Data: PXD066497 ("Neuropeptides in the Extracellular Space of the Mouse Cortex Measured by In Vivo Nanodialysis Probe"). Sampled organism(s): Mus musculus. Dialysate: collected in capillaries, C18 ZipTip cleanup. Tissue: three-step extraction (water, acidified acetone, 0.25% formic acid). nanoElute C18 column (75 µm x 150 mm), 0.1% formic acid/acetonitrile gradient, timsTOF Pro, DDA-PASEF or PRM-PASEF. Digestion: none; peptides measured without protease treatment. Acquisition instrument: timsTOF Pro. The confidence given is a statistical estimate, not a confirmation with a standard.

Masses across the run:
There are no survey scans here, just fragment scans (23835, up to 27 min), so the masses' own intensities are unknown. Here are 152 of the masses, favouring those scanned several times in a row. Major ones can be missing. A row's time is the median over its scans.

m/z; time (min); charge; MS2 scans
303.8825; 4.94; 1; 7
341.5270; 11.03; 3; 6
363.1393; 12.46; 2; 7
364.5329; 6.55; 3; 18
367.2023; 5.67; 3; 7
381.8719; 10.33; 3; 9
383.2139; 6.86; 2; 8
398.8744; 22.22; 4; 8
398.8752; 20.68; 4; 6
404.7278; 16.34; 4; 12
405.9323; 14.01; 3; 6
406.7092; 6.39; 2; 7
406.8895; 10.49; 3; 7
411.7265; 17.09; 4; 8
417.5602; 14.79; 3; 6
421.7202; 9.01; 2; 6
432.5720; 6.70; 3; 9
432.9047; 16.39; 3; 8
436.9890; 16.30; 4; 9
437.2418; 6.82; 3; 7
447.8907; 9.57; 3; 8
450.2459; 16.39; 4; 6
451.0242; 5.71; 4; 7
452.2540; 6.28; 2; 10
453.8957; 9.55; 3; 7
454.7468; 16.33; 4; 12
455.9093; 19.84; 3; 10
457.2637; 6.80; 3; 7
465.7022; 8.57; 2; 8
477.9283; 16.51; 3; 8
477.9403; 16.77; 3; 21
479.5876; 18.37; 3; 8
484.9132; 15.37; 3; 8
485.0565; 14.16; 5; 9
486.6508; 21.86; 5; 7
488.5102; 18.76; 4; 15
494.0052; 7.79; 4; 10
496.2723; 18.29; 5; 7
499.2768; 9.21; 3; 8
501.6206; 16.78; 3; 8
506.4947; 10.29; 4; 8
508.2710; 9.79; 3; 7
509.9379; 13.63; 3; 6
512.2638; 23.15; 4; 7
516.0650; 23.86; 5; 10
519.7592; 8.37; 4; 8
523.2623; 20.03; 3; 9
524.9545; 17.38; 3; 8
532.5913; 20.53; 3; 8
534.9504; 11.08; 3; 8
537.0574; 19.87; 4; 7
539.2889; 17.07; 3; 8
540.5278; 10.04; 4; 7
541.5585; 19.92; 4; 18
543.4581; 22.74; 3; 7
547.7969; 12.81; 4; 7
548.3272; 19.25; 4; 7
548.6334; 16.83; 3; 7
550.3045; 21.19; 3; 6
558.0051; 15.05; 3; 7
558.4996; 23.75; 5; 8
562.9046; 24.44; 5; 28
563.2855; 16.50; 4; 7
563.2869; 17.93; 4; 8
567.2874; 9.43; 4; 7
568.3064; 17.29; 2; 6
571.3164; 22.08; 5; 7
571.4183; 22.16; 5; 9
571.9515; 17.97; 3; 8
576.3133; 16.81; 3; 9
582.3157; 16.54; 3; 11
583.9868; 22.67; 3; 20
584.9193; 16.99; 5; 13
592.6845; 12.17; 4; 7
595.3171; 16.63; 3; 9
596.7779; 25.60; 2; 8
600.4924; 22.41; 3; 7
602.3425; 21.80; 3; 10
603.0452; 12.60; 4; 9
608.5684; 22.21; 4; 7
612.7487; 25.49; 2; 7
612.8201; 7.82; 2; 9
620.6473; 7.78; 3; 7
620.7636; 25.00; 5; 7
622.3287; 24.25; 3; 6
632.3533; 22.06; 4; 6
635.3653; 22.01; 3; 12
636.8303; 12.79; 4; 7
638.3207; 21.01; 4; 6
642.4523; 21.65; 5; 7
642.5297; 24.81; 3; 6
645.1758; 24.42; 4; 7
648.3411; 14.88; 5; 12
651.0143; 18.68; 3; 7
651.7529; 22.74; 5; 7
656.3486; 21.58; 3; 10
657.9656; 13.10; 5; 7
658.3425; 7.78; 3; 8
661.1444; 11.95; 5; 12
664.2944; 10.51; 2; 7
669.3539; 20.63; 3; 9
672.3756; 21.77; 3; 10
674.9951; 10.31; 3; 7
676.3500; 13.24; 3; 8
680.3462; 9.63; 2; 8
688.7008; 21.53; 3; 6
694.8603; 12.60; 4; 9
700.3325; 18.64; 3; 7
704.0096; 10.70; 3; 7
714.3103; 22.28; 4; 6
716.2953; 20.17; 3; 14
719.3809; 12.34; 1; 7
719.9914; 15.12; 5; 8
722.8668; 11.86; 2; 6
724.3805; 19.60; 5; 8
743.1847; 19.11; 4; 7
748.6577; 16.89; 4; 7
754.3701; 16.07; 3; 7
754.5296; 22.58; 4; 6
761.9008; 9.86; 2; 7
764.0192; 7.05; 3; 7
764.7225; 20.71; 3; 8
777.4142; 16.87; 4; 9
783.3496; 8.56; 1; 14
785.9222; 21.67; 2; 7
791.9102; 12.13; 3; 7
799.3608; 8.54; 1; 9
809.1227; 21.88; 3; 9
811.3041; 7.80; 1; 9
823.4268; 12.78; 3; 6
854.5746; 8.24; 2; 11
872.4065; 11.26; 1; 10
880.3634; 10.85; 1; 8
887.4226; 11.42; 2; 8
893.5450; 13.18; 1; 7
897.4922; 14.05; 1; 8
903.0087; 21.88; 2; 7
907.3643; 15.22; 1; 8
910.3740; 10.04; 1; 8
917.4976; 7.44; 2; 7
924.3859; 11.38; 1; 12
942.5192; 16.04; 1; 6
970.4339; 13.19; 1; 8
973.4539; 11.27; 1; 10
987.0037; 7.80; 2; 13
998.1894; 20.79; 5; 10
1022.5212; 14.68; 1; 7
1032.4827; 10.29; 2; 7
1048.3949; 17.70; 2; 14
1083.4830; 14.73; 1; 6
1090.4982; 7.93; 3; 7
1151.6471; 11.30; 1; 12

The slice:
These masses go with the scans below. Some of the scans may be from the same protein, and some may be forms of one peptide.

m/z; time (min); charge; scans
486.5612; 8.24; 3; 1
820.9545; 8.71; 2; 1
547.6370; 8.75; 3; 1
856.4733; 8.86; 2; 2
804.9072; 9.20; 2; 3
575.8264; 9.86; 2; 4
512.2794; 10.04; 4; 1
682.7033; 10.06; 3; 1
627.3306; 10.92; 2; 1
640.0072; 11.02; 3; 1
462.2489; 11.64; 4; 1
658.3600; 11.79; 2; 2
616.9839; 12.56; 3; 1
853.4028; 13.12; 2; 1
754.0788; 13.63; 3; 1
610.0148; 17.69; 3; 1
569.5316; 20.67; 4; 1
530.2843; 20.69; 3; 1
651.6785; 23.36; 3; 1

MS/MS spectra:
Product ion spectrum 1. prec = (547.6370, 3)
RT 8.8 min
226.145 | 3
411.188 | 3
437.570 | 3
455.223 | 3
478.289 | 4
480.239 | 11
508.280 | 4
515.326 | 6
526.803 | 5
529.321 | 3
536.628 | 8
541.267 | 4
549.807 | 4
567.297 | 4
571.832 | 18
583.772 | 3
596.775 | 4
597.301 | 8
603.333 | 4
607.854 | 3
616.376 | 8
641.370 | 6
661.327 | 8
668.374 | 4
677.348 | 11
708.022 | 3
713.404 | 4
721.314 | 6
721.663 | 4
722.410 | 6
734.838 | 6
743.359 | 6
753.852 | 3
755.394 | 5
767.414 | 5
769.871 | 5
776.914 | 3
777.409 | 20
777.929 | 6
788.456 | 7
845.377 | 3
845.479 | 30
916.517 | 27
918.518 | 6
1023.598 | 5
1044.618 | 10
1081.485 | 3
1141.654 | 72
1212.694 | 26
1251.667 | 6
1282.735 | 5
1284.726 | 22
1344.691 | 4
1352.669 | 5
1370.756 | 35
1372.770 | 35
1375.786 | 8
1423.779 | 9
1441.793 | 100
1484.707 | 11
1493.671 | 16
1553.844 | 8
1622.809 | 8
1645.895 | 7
Assignments:
  515.326 y5
  616.376 y6 +T
  788.456 y8 +TA
  845.479 y9 +G
  916.517 y10 +A
  1044.618 y11 +K
  1141.654 y12 +P
  1212.694 y13 +A
  1370.756 y15 +SA
  1441.793 y16 +A
  597.301 b7
  1423.779 y16-H2O
  776.914 y17-NH3++
  411.188 b5-H2O
  767.414 b17-H2O++
Best match: AQASAAPKAGTATGRIVA, secure
Protein: ATP synthase F(1) complex catalytic subunit beta, mitochondrial (Atp5f1b, P56480)

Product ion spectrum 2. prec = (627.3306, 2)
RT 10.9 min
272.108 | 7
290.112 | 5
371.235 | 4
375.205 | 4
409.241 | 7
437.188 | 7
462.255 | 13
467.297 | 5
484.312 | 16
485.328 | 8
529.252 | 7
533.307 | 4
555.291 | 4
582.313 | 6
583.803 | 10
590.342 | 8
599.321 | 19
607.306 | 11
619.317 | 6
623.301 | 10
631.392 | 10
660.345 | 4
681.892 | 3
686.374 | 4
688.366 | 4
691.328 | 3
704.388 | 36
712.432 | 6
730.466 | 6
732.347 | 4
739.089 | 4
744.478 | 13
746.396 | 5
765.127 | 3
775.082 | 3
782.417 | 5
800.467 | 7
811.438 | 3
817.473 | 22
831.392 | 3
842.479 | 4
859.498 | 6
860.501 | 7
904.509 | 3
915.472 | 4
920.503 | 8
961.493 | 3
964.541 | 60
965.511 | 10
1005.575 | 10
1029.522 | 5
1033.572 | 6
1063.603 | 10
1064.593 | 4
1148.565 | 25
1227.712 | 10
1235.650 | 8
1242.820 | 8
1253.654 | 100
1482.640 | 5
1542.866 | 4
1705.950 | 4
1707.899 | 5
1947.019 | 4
Assignments:
  462.255 y4
  590.342 y5 +K
  704.388 y6 +N
  817.473 y7 +I
  409.241 y7++
  964.541 y8 +F
  1063.603 y9 +V
  290.112 b3 +CSV
  437.188 b4 +F
  920.503 b8
  1033.572 b9 +I
  686.374 y6-H2O
  800.467 y7-NH3
  272.108 b3-H2O
  1253.654 precursor
  371.235 int(NKK)
Best match: CSVFINKKIDS, secure
Protein: N(G),N(G)-dimethylarginine dimethylaminohydrolase 1 (Ddah1, Q9CWS0)

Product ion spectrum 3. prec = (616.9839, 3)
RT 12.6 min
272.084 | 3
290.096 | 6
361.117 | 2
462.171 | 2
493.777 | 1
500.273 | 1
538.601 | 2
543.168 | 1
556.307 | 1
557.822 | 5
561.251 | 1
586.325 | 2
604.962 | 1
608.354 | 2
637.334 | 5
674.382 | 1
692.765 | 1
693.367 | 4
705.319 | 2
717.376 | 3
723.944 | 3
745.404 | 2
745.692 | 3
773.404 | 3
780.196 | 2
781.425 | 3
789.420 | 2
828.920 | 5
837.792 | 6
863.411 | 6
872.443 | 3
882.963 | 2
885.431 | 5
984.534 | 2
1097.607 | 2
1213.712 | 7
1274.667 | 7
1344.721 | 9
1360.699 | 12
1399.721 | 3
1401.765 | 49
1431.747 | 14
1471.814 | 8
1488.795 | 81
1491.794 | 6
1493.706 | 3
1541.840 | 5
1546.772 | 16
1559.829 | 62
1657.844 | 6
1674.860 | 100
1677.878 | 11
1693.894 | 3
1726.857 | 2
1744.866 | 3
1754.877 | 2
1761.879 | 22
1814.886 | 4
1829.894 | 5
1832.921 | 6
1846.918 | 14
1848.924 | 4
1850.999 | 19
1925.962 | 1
Assignments:
  557.822 y8++
  1213.712 y9 +V
  1401.765 y11 +GM
  1488.795 y12 +S
  1559.829 y13 +A
  1674.860 y14 +D
  1761.879 y15 +S
  290.096 b3 +SSD
  984.534 y7-NH3
  1097.607 y8-NH3
  1657.844 y14-NH3
  828.920 y14-H2O++
  1744.866 y15-NH3
  872.443 y15-H2O++
  272.084 b3-H2O
  1848.924 precursor
Best match: SSDASGMVIVWRREQK, probable
Protein: WD repeat-containing protein 13 (Wdr13, Q91V09)

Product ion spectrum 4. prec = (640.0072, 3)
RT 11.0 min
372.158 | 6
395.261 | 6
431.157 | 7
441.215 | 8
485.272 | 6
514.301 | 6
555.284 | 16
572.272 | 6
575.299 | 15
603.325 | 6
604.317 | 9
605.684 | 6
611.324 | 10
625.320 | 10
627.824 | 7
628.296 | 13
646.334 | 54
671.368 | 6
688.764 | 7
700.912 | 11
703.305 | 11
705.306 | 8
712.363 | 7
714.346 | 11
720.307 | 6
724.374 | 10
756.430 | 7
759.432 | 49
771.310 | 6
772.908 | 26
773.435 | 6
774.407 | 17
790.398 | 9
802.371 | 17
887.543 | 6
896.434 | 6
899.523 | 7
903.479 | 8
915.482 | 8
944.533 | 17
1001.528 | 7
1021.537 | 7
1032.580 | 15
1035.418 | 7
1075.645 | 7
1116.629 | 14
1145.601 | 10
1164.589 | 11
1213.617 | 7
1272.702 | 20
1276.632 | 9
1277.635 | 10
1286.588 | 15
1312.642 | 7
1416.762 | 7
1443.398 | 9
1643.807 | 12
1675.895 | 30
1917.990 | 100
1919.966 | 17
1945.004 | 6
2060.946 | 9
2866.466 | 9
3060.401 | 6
Assignments:
  759.432 y7
  1116.629 y11
  700.912 y14++ +KGV
  1675.895 y17 +MGS
  431.157 b4
  703.305 b7 +SKG
  802.371 b8 +V
  627.824 b13-H2O++
  1917.990 precursor
Best match: [+42.0106]-AEMGSKGVTAGKIASNVQK, probable
Protein: Myc box-dependent-interacting protein 1 (Bin1, O08539)

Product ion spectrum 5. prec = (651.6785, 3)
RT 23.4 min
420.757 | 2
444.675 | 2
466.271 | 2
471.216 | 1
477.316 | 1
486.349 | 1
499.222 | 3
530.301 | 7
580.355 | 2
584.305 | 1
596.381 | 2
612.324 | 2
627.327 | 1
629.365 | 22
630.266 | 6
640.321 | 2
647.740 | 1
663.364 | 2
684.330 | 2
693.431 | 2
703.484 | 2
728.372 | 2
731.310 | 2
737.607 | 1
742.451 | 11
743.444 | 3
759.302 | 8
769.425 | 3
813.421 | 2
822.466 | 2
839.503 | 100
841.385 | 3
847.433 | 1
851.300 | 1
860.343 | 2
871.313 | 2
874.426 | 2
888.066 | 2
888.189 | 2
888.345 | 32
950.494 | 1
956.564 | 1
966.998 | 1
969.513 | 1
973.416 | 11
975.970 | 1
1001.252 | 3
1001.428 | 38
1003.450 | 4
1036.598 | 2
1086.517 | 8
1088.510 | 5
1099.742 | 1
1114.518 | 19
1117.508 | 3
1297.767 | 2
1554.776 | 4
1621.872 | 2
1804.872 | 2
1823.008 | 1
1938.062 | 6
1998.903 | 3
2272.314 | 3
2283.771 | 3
Assignments:
  530.301 y4
  629.365 y5 +V
  742.451 y6 +L
  839.503 y7 +P
  499.222 b4
  630.266 b5 +M
  759.302 b6 +E
  888.345 b7 +E
  444.675 b7++
  1001.428 b8 +L
  1114.518 b9 +I
  847.433 b14++
  871.313 b7-NH3
  731.310 a6
  1086.517 a9
  580.355 int(PLVNR)
  693.431 int(PLVNRL)
Best match: [+42.0106]-GNREMEELIPLVNRLQ, secure
Protein: Dynamin-3 (Dnm3, Q8BZ98)

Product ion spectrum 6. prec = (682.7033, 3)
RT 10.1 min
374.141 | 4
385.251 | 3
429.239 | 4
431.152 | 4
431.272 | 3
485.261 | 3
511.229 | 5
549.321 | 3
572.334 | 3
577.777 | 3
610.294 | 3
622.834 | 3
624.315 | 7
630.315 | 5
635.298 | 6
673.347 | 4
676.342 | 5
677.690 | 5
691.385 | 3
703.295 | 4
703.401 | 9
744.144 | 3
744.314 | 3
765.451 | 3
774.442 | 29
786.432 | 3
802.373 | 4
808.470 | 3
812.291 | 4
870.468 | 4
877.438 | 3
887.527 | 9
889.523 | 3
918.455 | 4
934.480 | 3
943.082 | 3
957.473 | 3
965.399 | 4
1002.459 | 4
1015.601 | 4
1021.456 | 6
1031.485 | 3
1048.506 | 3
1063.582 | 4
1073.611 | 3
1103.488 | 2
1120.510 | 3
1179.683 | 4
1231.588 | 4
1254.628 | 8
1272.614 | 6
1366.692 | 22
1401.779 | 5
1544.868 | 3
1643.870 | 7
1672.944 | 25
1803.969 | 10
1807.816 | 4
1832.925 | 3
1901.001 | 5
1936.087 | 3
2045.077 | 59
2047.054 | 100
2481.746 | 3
Relative to scan 4, the neutral mass is about 128.09 Da heavier. The peaks in common include scan 4's b4, b7 and b8. Shifted by that mass: scan 4's y7 to 887.527 (y8 here), y17 to 1803.969 (y18 here).
Assignments:
  703.401 y6
  774.442 y7 +A
  887.527 y8 +I
  1015.601 y9 +K
  572.334 y11++ +AG
  808.470 y16++
  1672.944 y17 +G
  1803.969 y18 +M
  374.141 b3 +[+42.0106]-AEM
  431.152 b4 +G
  703.295 b7 +SKG
  802.373 b8 +V
  1031.485 b11 +TAG
  1643.870 b17
  385.251 y3-H2O
  1254.628 b13-H2O
  877.438 b18-H2O++
Best match: [+42.0106]-AEMGSKGVTAGKIASNVQKK, probable
Protein: Myc box-dependent-interacting protein 1 (Bin1, O08539)

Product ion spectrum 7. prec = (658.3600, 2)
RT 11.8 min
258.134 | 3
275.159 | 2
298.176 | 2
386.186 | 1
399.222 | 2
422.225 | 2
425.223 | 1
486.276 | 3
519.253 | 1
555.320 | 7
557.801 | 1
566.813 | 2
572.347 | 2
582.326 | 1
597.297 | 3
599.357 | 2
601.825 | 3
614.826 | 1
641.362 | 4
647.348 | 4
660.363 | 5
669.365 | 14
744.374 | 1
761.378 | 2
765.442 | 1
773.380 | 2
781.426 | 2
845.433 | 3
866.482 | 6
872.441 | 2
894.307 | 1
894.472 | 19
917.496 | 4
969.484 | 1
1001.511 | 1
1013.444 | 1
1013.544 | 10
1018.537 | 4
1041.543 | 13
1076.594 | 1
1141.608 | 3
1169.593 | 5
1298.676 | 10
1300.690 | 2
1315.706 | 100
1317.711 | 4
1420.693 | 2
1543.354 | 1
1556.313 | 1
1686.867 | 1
Assignments:
  647.348 y6
  761.378 y7 +N
  917.496 y8 +R
  1018.537 y9 +T
  298.176 b3 +SLP
  399.222 b4 +T
  555.320 b5 +R
  669.365 b6 +N
  1141.608 b11
  744.374 y7-NH3
  1001.511 y9-NH3
  1315.706 precursor
Best match: SLPTRNSLGQSR, probable
Protein: Origin recognition complex subunit 1 (Orc1, Q9Z1N2)

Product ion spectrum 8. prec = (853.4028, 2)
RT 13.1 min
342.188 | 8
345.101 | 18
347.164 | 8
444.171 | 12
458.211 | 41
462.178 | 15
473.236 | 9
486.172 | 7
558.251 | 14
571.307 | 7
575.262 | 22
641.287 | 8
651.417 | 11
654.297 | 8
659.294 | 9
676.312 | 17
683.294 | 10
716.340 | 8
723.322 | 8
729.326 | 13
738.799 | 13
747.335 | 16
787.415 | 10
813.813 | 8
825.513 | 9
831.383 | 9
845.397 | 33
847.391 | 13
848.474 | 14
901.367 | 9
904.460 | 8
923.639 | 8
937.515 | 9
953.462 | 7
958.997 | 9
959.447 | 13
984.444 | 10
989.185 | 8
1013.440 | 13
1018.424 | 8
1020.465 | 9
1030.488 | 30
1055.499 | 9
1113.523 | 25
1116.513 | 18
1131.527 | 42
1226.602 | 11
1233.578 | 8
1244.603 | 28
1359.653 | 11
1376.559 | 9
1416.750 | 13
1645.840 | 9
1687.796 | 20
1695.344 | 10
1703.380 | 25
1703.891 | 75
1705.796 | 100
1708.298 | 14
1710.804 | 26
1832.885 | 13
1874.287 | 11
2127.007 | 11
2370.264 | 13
Assignments:
  462.178 y5
  575.262 y6 +L
  676.312 y7 +T
  1233.578 y12
  747.335 y14++ +EM
  473.236 b4
  845.397 b7 +KDE
  959.447 b8 +N
  1030.488 b9 +A
  1131.527 b10 +T
  1244.603 b11 +L
  1359.653 b12 +D
  444.171 y5-H2O
  729.326 y8-H2O
  738.799 y14-NH3++
  1013.440 b9-NH3
  1113.523 b10-H2O
  1226.602 b11-H2O
  1705.796 precursor
  345.101 int(DGGD)
Best match: IVEMKDENATLDGGDV, secure
Protein: N(G),N(G)-dimethylarginine dimethylaminohydrolase 1 (Ddah1, Q9CWS0)

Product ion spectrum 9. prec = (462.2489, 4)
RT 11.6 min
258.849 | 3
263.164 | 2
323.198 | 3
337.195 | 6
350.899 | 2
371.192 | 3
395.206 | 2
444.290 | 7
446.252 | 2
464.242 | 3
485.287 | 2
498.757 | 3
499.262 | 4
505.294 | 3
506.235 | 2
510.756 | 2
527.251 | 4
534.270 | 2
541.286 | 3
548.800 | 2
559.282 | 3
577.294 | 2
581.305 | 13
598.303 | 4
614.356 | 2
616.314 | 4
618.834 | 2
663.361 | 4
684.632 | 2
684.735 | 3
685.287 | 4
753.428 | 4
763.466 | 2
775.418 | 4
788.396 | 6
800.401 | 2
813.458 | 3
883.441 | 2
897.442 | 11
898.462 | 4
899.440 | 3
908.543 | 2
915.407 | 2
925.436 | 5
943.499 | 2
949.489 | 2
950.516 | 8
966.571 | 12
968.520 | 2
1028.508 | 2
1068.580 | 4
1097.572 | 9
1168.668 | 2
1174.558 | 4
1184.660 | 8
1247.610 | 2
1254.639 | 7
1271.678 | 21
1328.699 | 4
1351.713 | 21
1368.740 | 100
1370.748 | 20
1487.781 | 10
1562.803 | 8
Assignments:
  444.290 y4
  753.428 y7 +ATH
  966.571 y9 +GR
  1184.660 y11 +AF
  1271.678 y12 +S
  1368.740 y13 +P
  1562.803 y15 +GH
  548.800 y10-NH3++
  1254.639 y12-NH3
  1351.713 y13-NH3
  1487.781 y14-H2O
  1247.610 b13-H2O
  616.314 int(PSAFGR)
Best match: [+42.0106]-AGLGHPSAFGRATHAVVR, probable
Protein: N(G),N(G)-dimethylarginine dimethylaminohydrolase 1 (Ddah1, Q9CWS0)

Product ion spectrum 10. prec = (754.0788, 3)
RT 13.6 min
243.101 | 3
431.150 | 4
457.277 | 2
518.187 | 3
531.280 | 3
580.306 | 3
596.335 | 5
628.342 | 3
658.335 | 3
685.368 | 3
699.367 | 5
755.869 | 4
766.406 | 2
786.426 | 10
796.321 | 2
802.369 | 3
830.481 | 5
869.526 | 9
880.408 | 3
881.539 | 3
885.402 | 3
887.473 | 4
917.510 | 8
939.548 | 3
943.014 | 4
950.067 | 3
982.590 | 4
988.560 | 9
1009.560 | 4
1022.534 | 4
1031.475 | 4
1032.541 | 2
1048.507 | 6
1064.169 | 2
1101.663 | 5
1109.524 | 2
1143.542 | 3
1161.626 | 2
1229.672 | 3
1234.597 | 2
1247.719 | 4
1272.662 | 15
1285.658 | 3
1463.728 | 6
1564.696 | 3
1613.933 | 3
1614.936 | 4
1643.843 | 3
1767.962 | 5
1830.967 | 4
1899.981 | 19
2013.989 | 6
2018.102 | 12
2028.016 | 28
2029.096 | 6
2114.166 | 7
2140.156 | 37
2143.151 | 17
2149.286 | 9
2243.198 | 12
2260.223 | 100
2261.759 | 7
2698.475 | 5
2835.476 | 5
Relative to scan 6, this peptide measures about 214.13 Da heavier. The peaks in common include scan 6's b4, b8, b11 and b17. Shifted by that mass: that scan's y7 to 988.560 (y9 here), y8 to 1101.663 (y10 here), y18 to 2018.102 (y20 here).
Assignments:
  988.560 y9
  1101.663 y10 +I
  1614.936 y16
  2018.102 y20
  1009.560 y20++
  243.101 b2 +[+42.0106]-AE
  431.150 b4 +MG
  518.187 b5 +S
  802.369 b8 +KGV
  1031.475 b11 +TAG
  1272.662 b13 +KI
  1643.843 b17
  1899.981 b19 +QK
  885.402 b9-H2O
  2260.223 precursor
Best match: [+42.0106]-AEMGSKGVTAGKIASNVQKKLT, probable
Protein: Myc box-dependent-interacting protein 1 (Bin1, O08539)

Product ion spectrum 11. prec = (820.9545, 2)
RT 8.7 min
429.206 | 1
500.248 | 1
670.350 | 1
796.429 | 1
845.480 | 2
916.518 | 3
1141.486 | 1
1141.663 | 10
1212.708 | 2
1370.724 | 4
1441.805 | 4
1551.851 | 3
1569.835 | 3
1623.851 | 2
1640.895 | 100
Same neutral mass as scan 1, at another charge and at about the same time. Recurring here: that scan's y9, y10, y12, y13 and y16.
Assignments:
  845.480 y9
  916.518 y10 +A
  1141.663 y12 +PK
  1212.708 y13 +A
  1441.805 y16 +ASA
  429.206 b5
  500.248 b6 +A
  796.429 b9 +PKA
  670.350 b15++
  1551.851 b17 +IV
  1640.895 precursor
Best match: AQASAAPKAGTATGRIVA, probable
Protein: ATP synthase F(1) complex catalytic subunit beta, mitochondrial (Atp5f1b, P56480)

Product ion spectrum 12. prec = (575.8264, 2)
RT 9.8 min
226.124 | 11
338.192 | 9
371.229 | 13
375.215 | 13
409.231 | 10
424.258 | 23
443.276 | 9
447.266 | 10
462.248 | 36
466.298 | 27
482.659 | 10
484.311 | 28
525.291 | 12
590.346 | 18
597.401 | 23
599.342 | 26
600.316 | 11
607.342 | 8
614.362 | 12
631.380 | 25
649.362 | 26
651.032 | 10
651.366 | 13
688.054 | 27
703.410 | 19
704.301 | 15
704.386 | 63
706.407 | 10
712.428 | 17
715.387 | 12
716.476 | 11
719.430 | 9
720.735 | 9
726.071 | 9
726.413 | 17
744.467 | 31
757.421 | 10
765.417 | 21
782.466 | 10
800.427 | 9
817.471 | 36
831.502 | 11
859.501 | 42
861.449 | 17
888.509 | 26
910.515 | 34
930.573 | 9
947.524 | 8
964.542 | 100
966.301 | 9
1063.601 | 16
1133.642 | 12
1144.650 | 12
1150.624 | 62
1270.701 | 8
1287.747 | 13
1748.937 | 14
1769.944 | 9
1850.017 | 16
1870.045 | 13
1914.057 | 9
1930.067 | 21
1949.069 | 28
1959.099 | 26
Relative to scan 2, the neutral mass is about 103.01 Da lighter. Recurring here: that scan's y4, y5, y6, y7, y8 and y9. Moved by the same mass: scan 2's b9 to 930.573 (b8 here).
Assignments:
  462.248 y4
  590.346 y5 +K
  704.386 y6 +N
  817.471 y7 +I
  964.542 y8 +F
  1063.601 y9 +V
  447.266 b4
  930.573 b8
  947.524 y8-NH3
Best match: SVFINKKIDS, secure
Protein: N(G),N(G)-dimethylarginine dimethylaminohydrolase 1 (Ddah1, Q9CWS0)

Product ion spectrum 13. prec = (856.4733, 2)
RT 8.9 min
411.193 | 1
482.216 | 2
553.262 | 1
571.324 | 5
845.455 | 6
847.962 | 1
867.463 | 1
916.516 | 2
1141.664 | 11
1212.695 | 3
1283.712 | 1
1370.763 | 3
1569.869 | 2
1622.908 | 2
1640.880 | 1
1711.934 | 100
Compared with scan 11, the neutral mass is about 71.04 Da heavier. Recurring here: scan 11's y10, y12 and y13. Moved by the same mass: scan 11's b9 to 867.463 (b10 here), b17 to 1622.908 (b18 here).
Assignments:
  916.516 y10
  1141.664 y12 +PK
  571.324 y12++
  1212.695 y13 +A
  1283.712 y14 +A
  1370.763 y15 +S
  1569.869 y17 +QA
  1640.880 y18 +A
  867.463 b10
  1622.908 b18
  411.193 b5-H2O
  553.262 b7-H2O
  847.962 precursor-NH3++
  1711.934 precursor
Best match: AAQASAAPKAGTATGRIVA, probable
Protein: ATP synthase F(1) complex catalytic subunit beta, mitochondrial (Atp5f1b, P56480)

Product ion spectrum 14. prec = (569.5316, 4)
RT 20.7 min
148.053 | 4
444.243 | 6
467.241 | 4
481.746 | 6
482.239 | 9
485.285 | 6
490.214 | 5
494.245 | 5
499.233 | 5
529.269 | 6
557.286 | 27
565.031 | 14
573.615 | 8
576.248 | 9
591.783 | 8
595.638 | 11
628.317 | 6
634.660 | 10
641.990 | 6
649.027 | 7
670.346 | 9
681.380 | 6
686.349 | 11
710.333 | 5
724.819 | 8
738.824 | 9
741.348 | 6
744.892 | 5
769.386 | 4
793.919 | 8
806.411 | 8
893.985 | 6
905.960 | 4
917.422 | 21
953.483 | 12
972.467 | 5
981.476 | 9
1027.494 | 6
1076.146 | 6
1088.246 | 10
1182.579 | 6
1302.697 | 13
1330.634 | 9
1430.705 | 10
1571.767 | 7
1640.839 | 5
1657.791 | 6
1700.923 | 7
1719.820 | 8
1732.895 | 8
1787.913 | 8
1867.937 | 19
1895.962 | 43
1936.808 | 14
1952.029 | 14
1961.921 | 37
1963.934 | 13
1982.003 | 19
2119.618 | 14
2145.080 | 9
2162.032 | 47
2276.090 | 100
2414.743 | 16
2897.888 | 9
Assignments:
  576.248 y5
  710.333 y11++
  573.615 y14+++ +LEG
  917.422 y15++ +D
  1961.921 y16 +K
  981.476 y16++
  2162.032 y18 +SL
  557.286 b5
  641.990 b16+++
  972.467 y16-H2O++
  2145.080 y18-NH3
  953.483 b16-H2O++
  1963.934 b17-NH3
  565.031 precursor-H2O++++
  444.243 int(SLKD)
Best match: [+42.0106]-ASLKDLEGKWRLMESHGFE, favoured
Protein: Fatty acid-binding protein 5 (Fabp5, Q05816), if the peptide is right

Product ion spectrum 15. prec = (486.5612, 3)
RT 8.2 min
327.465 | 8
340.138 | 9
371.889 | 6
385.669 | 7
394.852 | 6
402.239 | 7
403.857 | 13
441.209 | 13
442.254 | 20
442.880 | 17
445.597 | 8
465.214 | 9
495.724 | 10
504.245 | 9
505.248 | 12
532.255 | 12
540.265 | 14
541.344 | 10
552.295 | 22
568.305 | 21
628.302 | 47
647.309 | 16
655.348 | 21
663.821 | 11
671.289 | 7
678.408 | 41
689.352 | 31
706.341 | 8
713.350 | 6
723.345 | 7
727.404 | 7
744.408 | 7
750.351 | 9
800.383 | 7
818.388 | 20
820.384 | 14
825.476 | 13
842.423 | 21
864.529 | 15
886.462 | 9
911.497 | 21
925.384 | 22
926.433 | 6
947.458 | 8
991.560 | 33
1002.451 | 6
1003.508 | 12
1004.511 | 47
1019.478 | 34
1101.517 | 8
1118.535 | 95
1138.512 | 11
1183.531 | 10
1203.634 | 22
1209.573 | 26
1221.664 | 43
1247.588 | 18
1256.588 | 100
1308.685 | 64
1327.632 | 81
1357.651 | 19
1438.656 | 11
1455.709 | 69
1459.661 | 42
Assignments:
  552.295 y4
  689.352 y5 +H
  818.388 y6 +E
  1003.508 y8 +GK
  1118.535 y9 +D
  628.302 y10++ +H
  663.821 y11++ +A
  442.880 y11+++
  340.138 b3 +MAH
  800.383 y6-H2O
  1101.517 y9-NH3
Best match: MAHDGKEHRFMV, secure
Protein: WD repeat-containing protein 7 (Wdr7, Q920I9)

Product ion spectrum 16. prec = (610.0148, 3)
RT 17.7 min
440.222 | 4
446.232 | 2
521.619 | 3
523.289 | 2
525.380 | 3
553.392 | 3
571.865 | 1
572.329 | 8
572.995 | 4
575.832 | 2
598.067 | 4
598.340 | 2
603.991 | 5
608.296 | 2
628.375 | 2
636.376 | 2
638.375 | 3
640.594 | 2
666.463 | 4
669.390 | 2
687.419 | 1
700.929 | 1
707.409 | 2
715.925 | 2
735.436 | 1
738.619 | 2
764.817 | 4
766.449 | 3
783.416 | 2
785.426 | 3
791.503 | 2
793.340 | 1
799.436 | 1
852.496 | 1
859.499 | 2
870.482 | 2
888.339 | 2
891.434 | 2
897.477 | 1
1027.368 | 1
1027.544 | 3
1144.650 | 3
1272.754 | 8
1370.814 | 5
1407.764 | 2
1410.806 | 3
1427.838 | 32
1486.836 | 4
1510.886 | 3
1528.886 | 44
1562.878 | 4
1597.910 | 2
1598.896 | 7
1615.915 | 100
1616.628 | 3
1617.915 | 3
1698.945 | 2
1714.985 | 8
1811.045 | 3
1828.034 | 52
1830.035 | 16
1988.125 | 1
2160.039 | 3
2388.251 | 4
Assignments:
  572.329 y9++
  636.376 y10++ +K
  1370.814 y11 +V
  1427.838 y12 +G
  1528.886 y13 +T
  1615.915 y14 +S
  1714.985 y15 +V
  1410.806 y12-NH3
  1510.886 y13-H2O
  1597.910 y14-H2O
  1598.896 y14-NH3
  1828.034 precursor
Best match: [+42.0106]-AVSTGVKVPRNFRLLE, probable
Protein: Ubiquitin-conjugating enzyme E2 variant 2 (Ube2v2, Q9D2M8)

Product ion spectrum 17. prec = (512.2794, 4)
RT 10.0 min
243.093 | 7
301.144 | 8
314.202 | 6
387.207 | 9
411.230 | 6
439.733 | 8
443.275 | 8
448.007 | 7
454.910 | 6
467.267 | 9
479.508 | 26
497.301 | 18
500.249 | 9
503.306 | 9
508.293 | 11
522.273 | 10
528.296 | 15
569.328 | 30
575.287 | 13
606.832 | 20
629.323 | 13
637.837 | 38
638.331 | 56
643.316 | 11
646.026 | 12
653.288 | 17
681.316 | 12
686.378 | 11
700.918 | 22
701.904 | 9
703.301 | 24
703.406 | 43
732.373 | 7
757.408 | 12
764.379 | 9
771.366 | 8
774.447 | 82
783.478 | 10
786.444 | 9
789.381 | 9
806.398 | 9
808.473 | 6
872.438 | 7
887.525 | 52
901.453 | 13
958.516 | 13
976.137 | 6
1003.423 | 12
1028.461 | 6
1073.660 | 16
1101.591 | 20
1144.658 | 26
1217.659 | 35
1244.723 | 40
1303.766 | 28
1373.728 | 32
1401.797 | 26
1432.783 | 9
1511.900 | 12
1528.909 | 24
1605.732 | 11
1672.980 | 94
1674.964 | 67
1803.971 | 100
The same neutral mass as scan 6, in a different charge state and at about the same time. The peaks in common include scan 6's b7, y6, y7, y8, y16++, y17 and y18.
Assignments:
  703.406 y6
  774.447 y7 +A
  887.525 y8 +I
  1244.723 y12
  700.918 y14++ +GV
  1528.909 y15 +K
  808.473 y16++ +S
  1672.980 y17 +G
  1803.971 y18 +M
  243.093 b2 +[+42.0106]-AE
  703.301 b7
  686.378 y6-NH3
  757.408 y7-NH3
  1511.900 y15-NH3
  958.516 y19-NH3++
  764.379 b16-NH3++
Best match: [+42.0106]-AEMGSKGVTAGKIASNVQKK, secure
Protein: Myc box-dependent-interacting protein 1 (Bin1, O08539)

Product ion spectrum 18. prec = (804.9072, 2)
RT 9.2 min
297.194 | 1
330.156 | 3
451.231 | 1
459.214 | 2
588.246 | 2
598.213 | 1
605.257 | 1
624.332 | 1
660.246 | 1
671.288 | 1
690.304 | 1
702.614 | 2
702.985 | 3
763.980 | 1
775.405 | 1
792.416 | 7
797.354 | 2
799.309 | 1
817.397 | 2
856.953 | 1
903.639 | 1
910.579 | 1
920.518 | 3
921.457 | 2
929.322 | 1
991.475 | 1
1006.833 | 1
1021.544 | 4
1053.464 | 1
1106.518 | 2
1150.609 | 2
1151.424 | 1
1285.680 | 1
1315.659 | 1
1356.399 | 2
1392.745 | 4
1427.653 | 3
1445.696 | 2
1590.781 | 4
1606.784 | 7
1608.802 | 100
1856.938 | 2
Assignments:
  624.332 y5
  792.416 y7 +PA
  920.518 y8 +K
  1150.609 y10 +ET
  1392.745 y12 +IE
  459.214 b4
  588.246 b5 +E
  817.397 b7 +TK
  775.405 y7-NH3
  671.288 b6-H2O
  1608.802 precursor
Best match: SEIEETKPAKTVNY, probable
Protein: NADH dehydrogenase [ubiquinone] 1 alpha subcomplex subunit 9, mitochondrial (Ndufa9, Q9DC69)

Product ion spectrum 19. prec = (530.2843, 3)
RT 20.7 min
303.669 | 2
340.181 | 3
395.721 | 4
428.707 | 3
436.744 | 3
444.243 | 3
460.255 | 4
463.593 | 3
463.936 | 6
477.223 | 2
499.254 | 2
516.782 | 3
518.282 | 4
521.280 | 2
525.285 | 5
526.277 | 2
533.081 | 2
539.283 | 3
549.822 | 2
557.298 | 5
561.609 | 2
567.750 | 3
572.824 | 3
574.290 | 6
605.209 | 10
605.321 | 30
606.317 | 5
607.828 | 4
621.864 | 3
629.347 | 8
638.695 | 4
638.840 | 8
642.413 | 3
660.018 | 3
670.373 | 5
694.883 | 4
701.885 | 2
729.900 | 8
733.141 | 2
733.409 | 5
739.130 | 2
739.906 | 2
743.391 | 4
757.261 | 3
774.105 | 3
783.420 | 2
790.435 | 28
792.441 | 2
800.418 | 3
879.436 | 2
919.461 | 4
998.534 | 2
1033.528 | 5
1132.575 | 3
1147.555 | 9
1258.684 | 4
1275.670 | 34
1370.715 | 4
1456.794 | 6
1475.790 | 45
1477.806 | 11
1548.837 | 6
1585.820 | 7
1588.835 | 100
Assignments:
  605.321 y4
  733.409 y5 +K
  790.435 y6 +G
  395.721 y6++
  919.461 y7 +E
  516.782 y8++ +L
  574.290 y9++ +D
  1275.670 y10 +K
  694.883 y11++ +L
  463.593 y11+++
  1475.790 y12 +S
  557.298 b5
  670.373 b6 +L
  629.347 y10-H2O++
  729.900 y12-NH3++
  539.283 b5-H2O
  1588.835 precursor
  444.243 int(SLKD)
Best match: [+42.0106]-ASLKDLEGKWRLM, secure
Protein: Fatty acid-binding protein 5 (Fabp5, Q05816)

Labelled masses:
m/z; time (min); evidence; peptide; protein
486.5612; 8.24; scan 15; MAHDGKEHRFMV; Wdr7
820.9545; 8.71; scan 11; AQASAAPKAGTATGRIVA; Atp5f1b
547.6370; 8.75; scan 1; AQASAAPKAGTATGRIVA; Atp5f1b
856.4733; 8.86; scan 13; AAQASAAPKAGTATGRIVA; Atp5f1b
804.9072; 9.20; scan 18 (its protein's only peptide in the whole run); SEIEETKPAKTVNY; Ndufa9 (rests on one peptide)
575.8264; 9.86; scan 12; SVFINKKIDS; Ddah1
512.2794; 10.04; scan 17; [+42.0106]-AEMGSKGVTAGKIASNVQKK; Bin1
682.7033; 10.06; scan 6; [+42.0106]-AEMGSKGVTAGKIASNVQKK; Bin1
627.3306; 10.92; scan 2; CSVFINKKIDS; Ddah1
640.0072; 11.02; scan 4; [+42.0106]-AEMGSKGVTAGKIASNVQK; Bin1
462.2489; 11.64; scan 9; [+42.0106]-AGLGHPSAFGRATHAVVR; Ddah1
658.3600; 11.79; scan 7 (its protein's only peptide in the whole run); SLPTRNSLGQSR; Orc1 (rests on one peptide)
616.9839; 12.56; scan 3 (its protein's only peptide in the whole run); SSDASGMVIVWRREQK; Wdr13 (rests on one peptide)
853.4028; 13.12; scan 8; IVEMKDENATLDGGDV; Ddah1
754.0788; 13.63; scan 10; [+42.0106]-AEMGSKGVTAGKIASNVQKKLT; Bin1
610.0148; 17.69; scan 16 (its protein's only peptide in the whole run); [+42.0106]-AVSTGVKVPRNFRLLE; Ube2v2 (rests on one peptide)
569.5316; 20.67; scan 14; [+42.0106]-ASLKDLEGKWRLMESHGFE (uncertain); Fabp5, if the peptide is right
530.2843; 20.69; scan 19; [+42.0106]-ASLKDLEGKWRLM; Fabp5
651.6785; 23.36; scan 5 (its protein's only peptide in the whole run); [+42.0106]-GNREMEELIPLVNRLQ; Dnm3 (rests on one peptide)

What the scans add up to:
- Scans 1, 11 and 13: 2 peptides of ATP synthase F(1) complex catalytic subunit beta, mitochondrial (Atp5f1b, P56480). These scans cover residues 47-65 of its 529 residues.
- Scans 2, 8, 9 and 12: 4 peptides of N(G),N(G)-dimethylarginine dimethylaminohydrolase 1 (Ddah1, Q9CWS0). These scans cover residues 2-19, 116-131 and 275-285 of its 285 residues.
- Scans 4, 6, 10 and 17: 3 peptides of Myc box-dependent-interacting protein 1 (Bin1, O08539). These scans cover residues 2-23 of its 588 residues.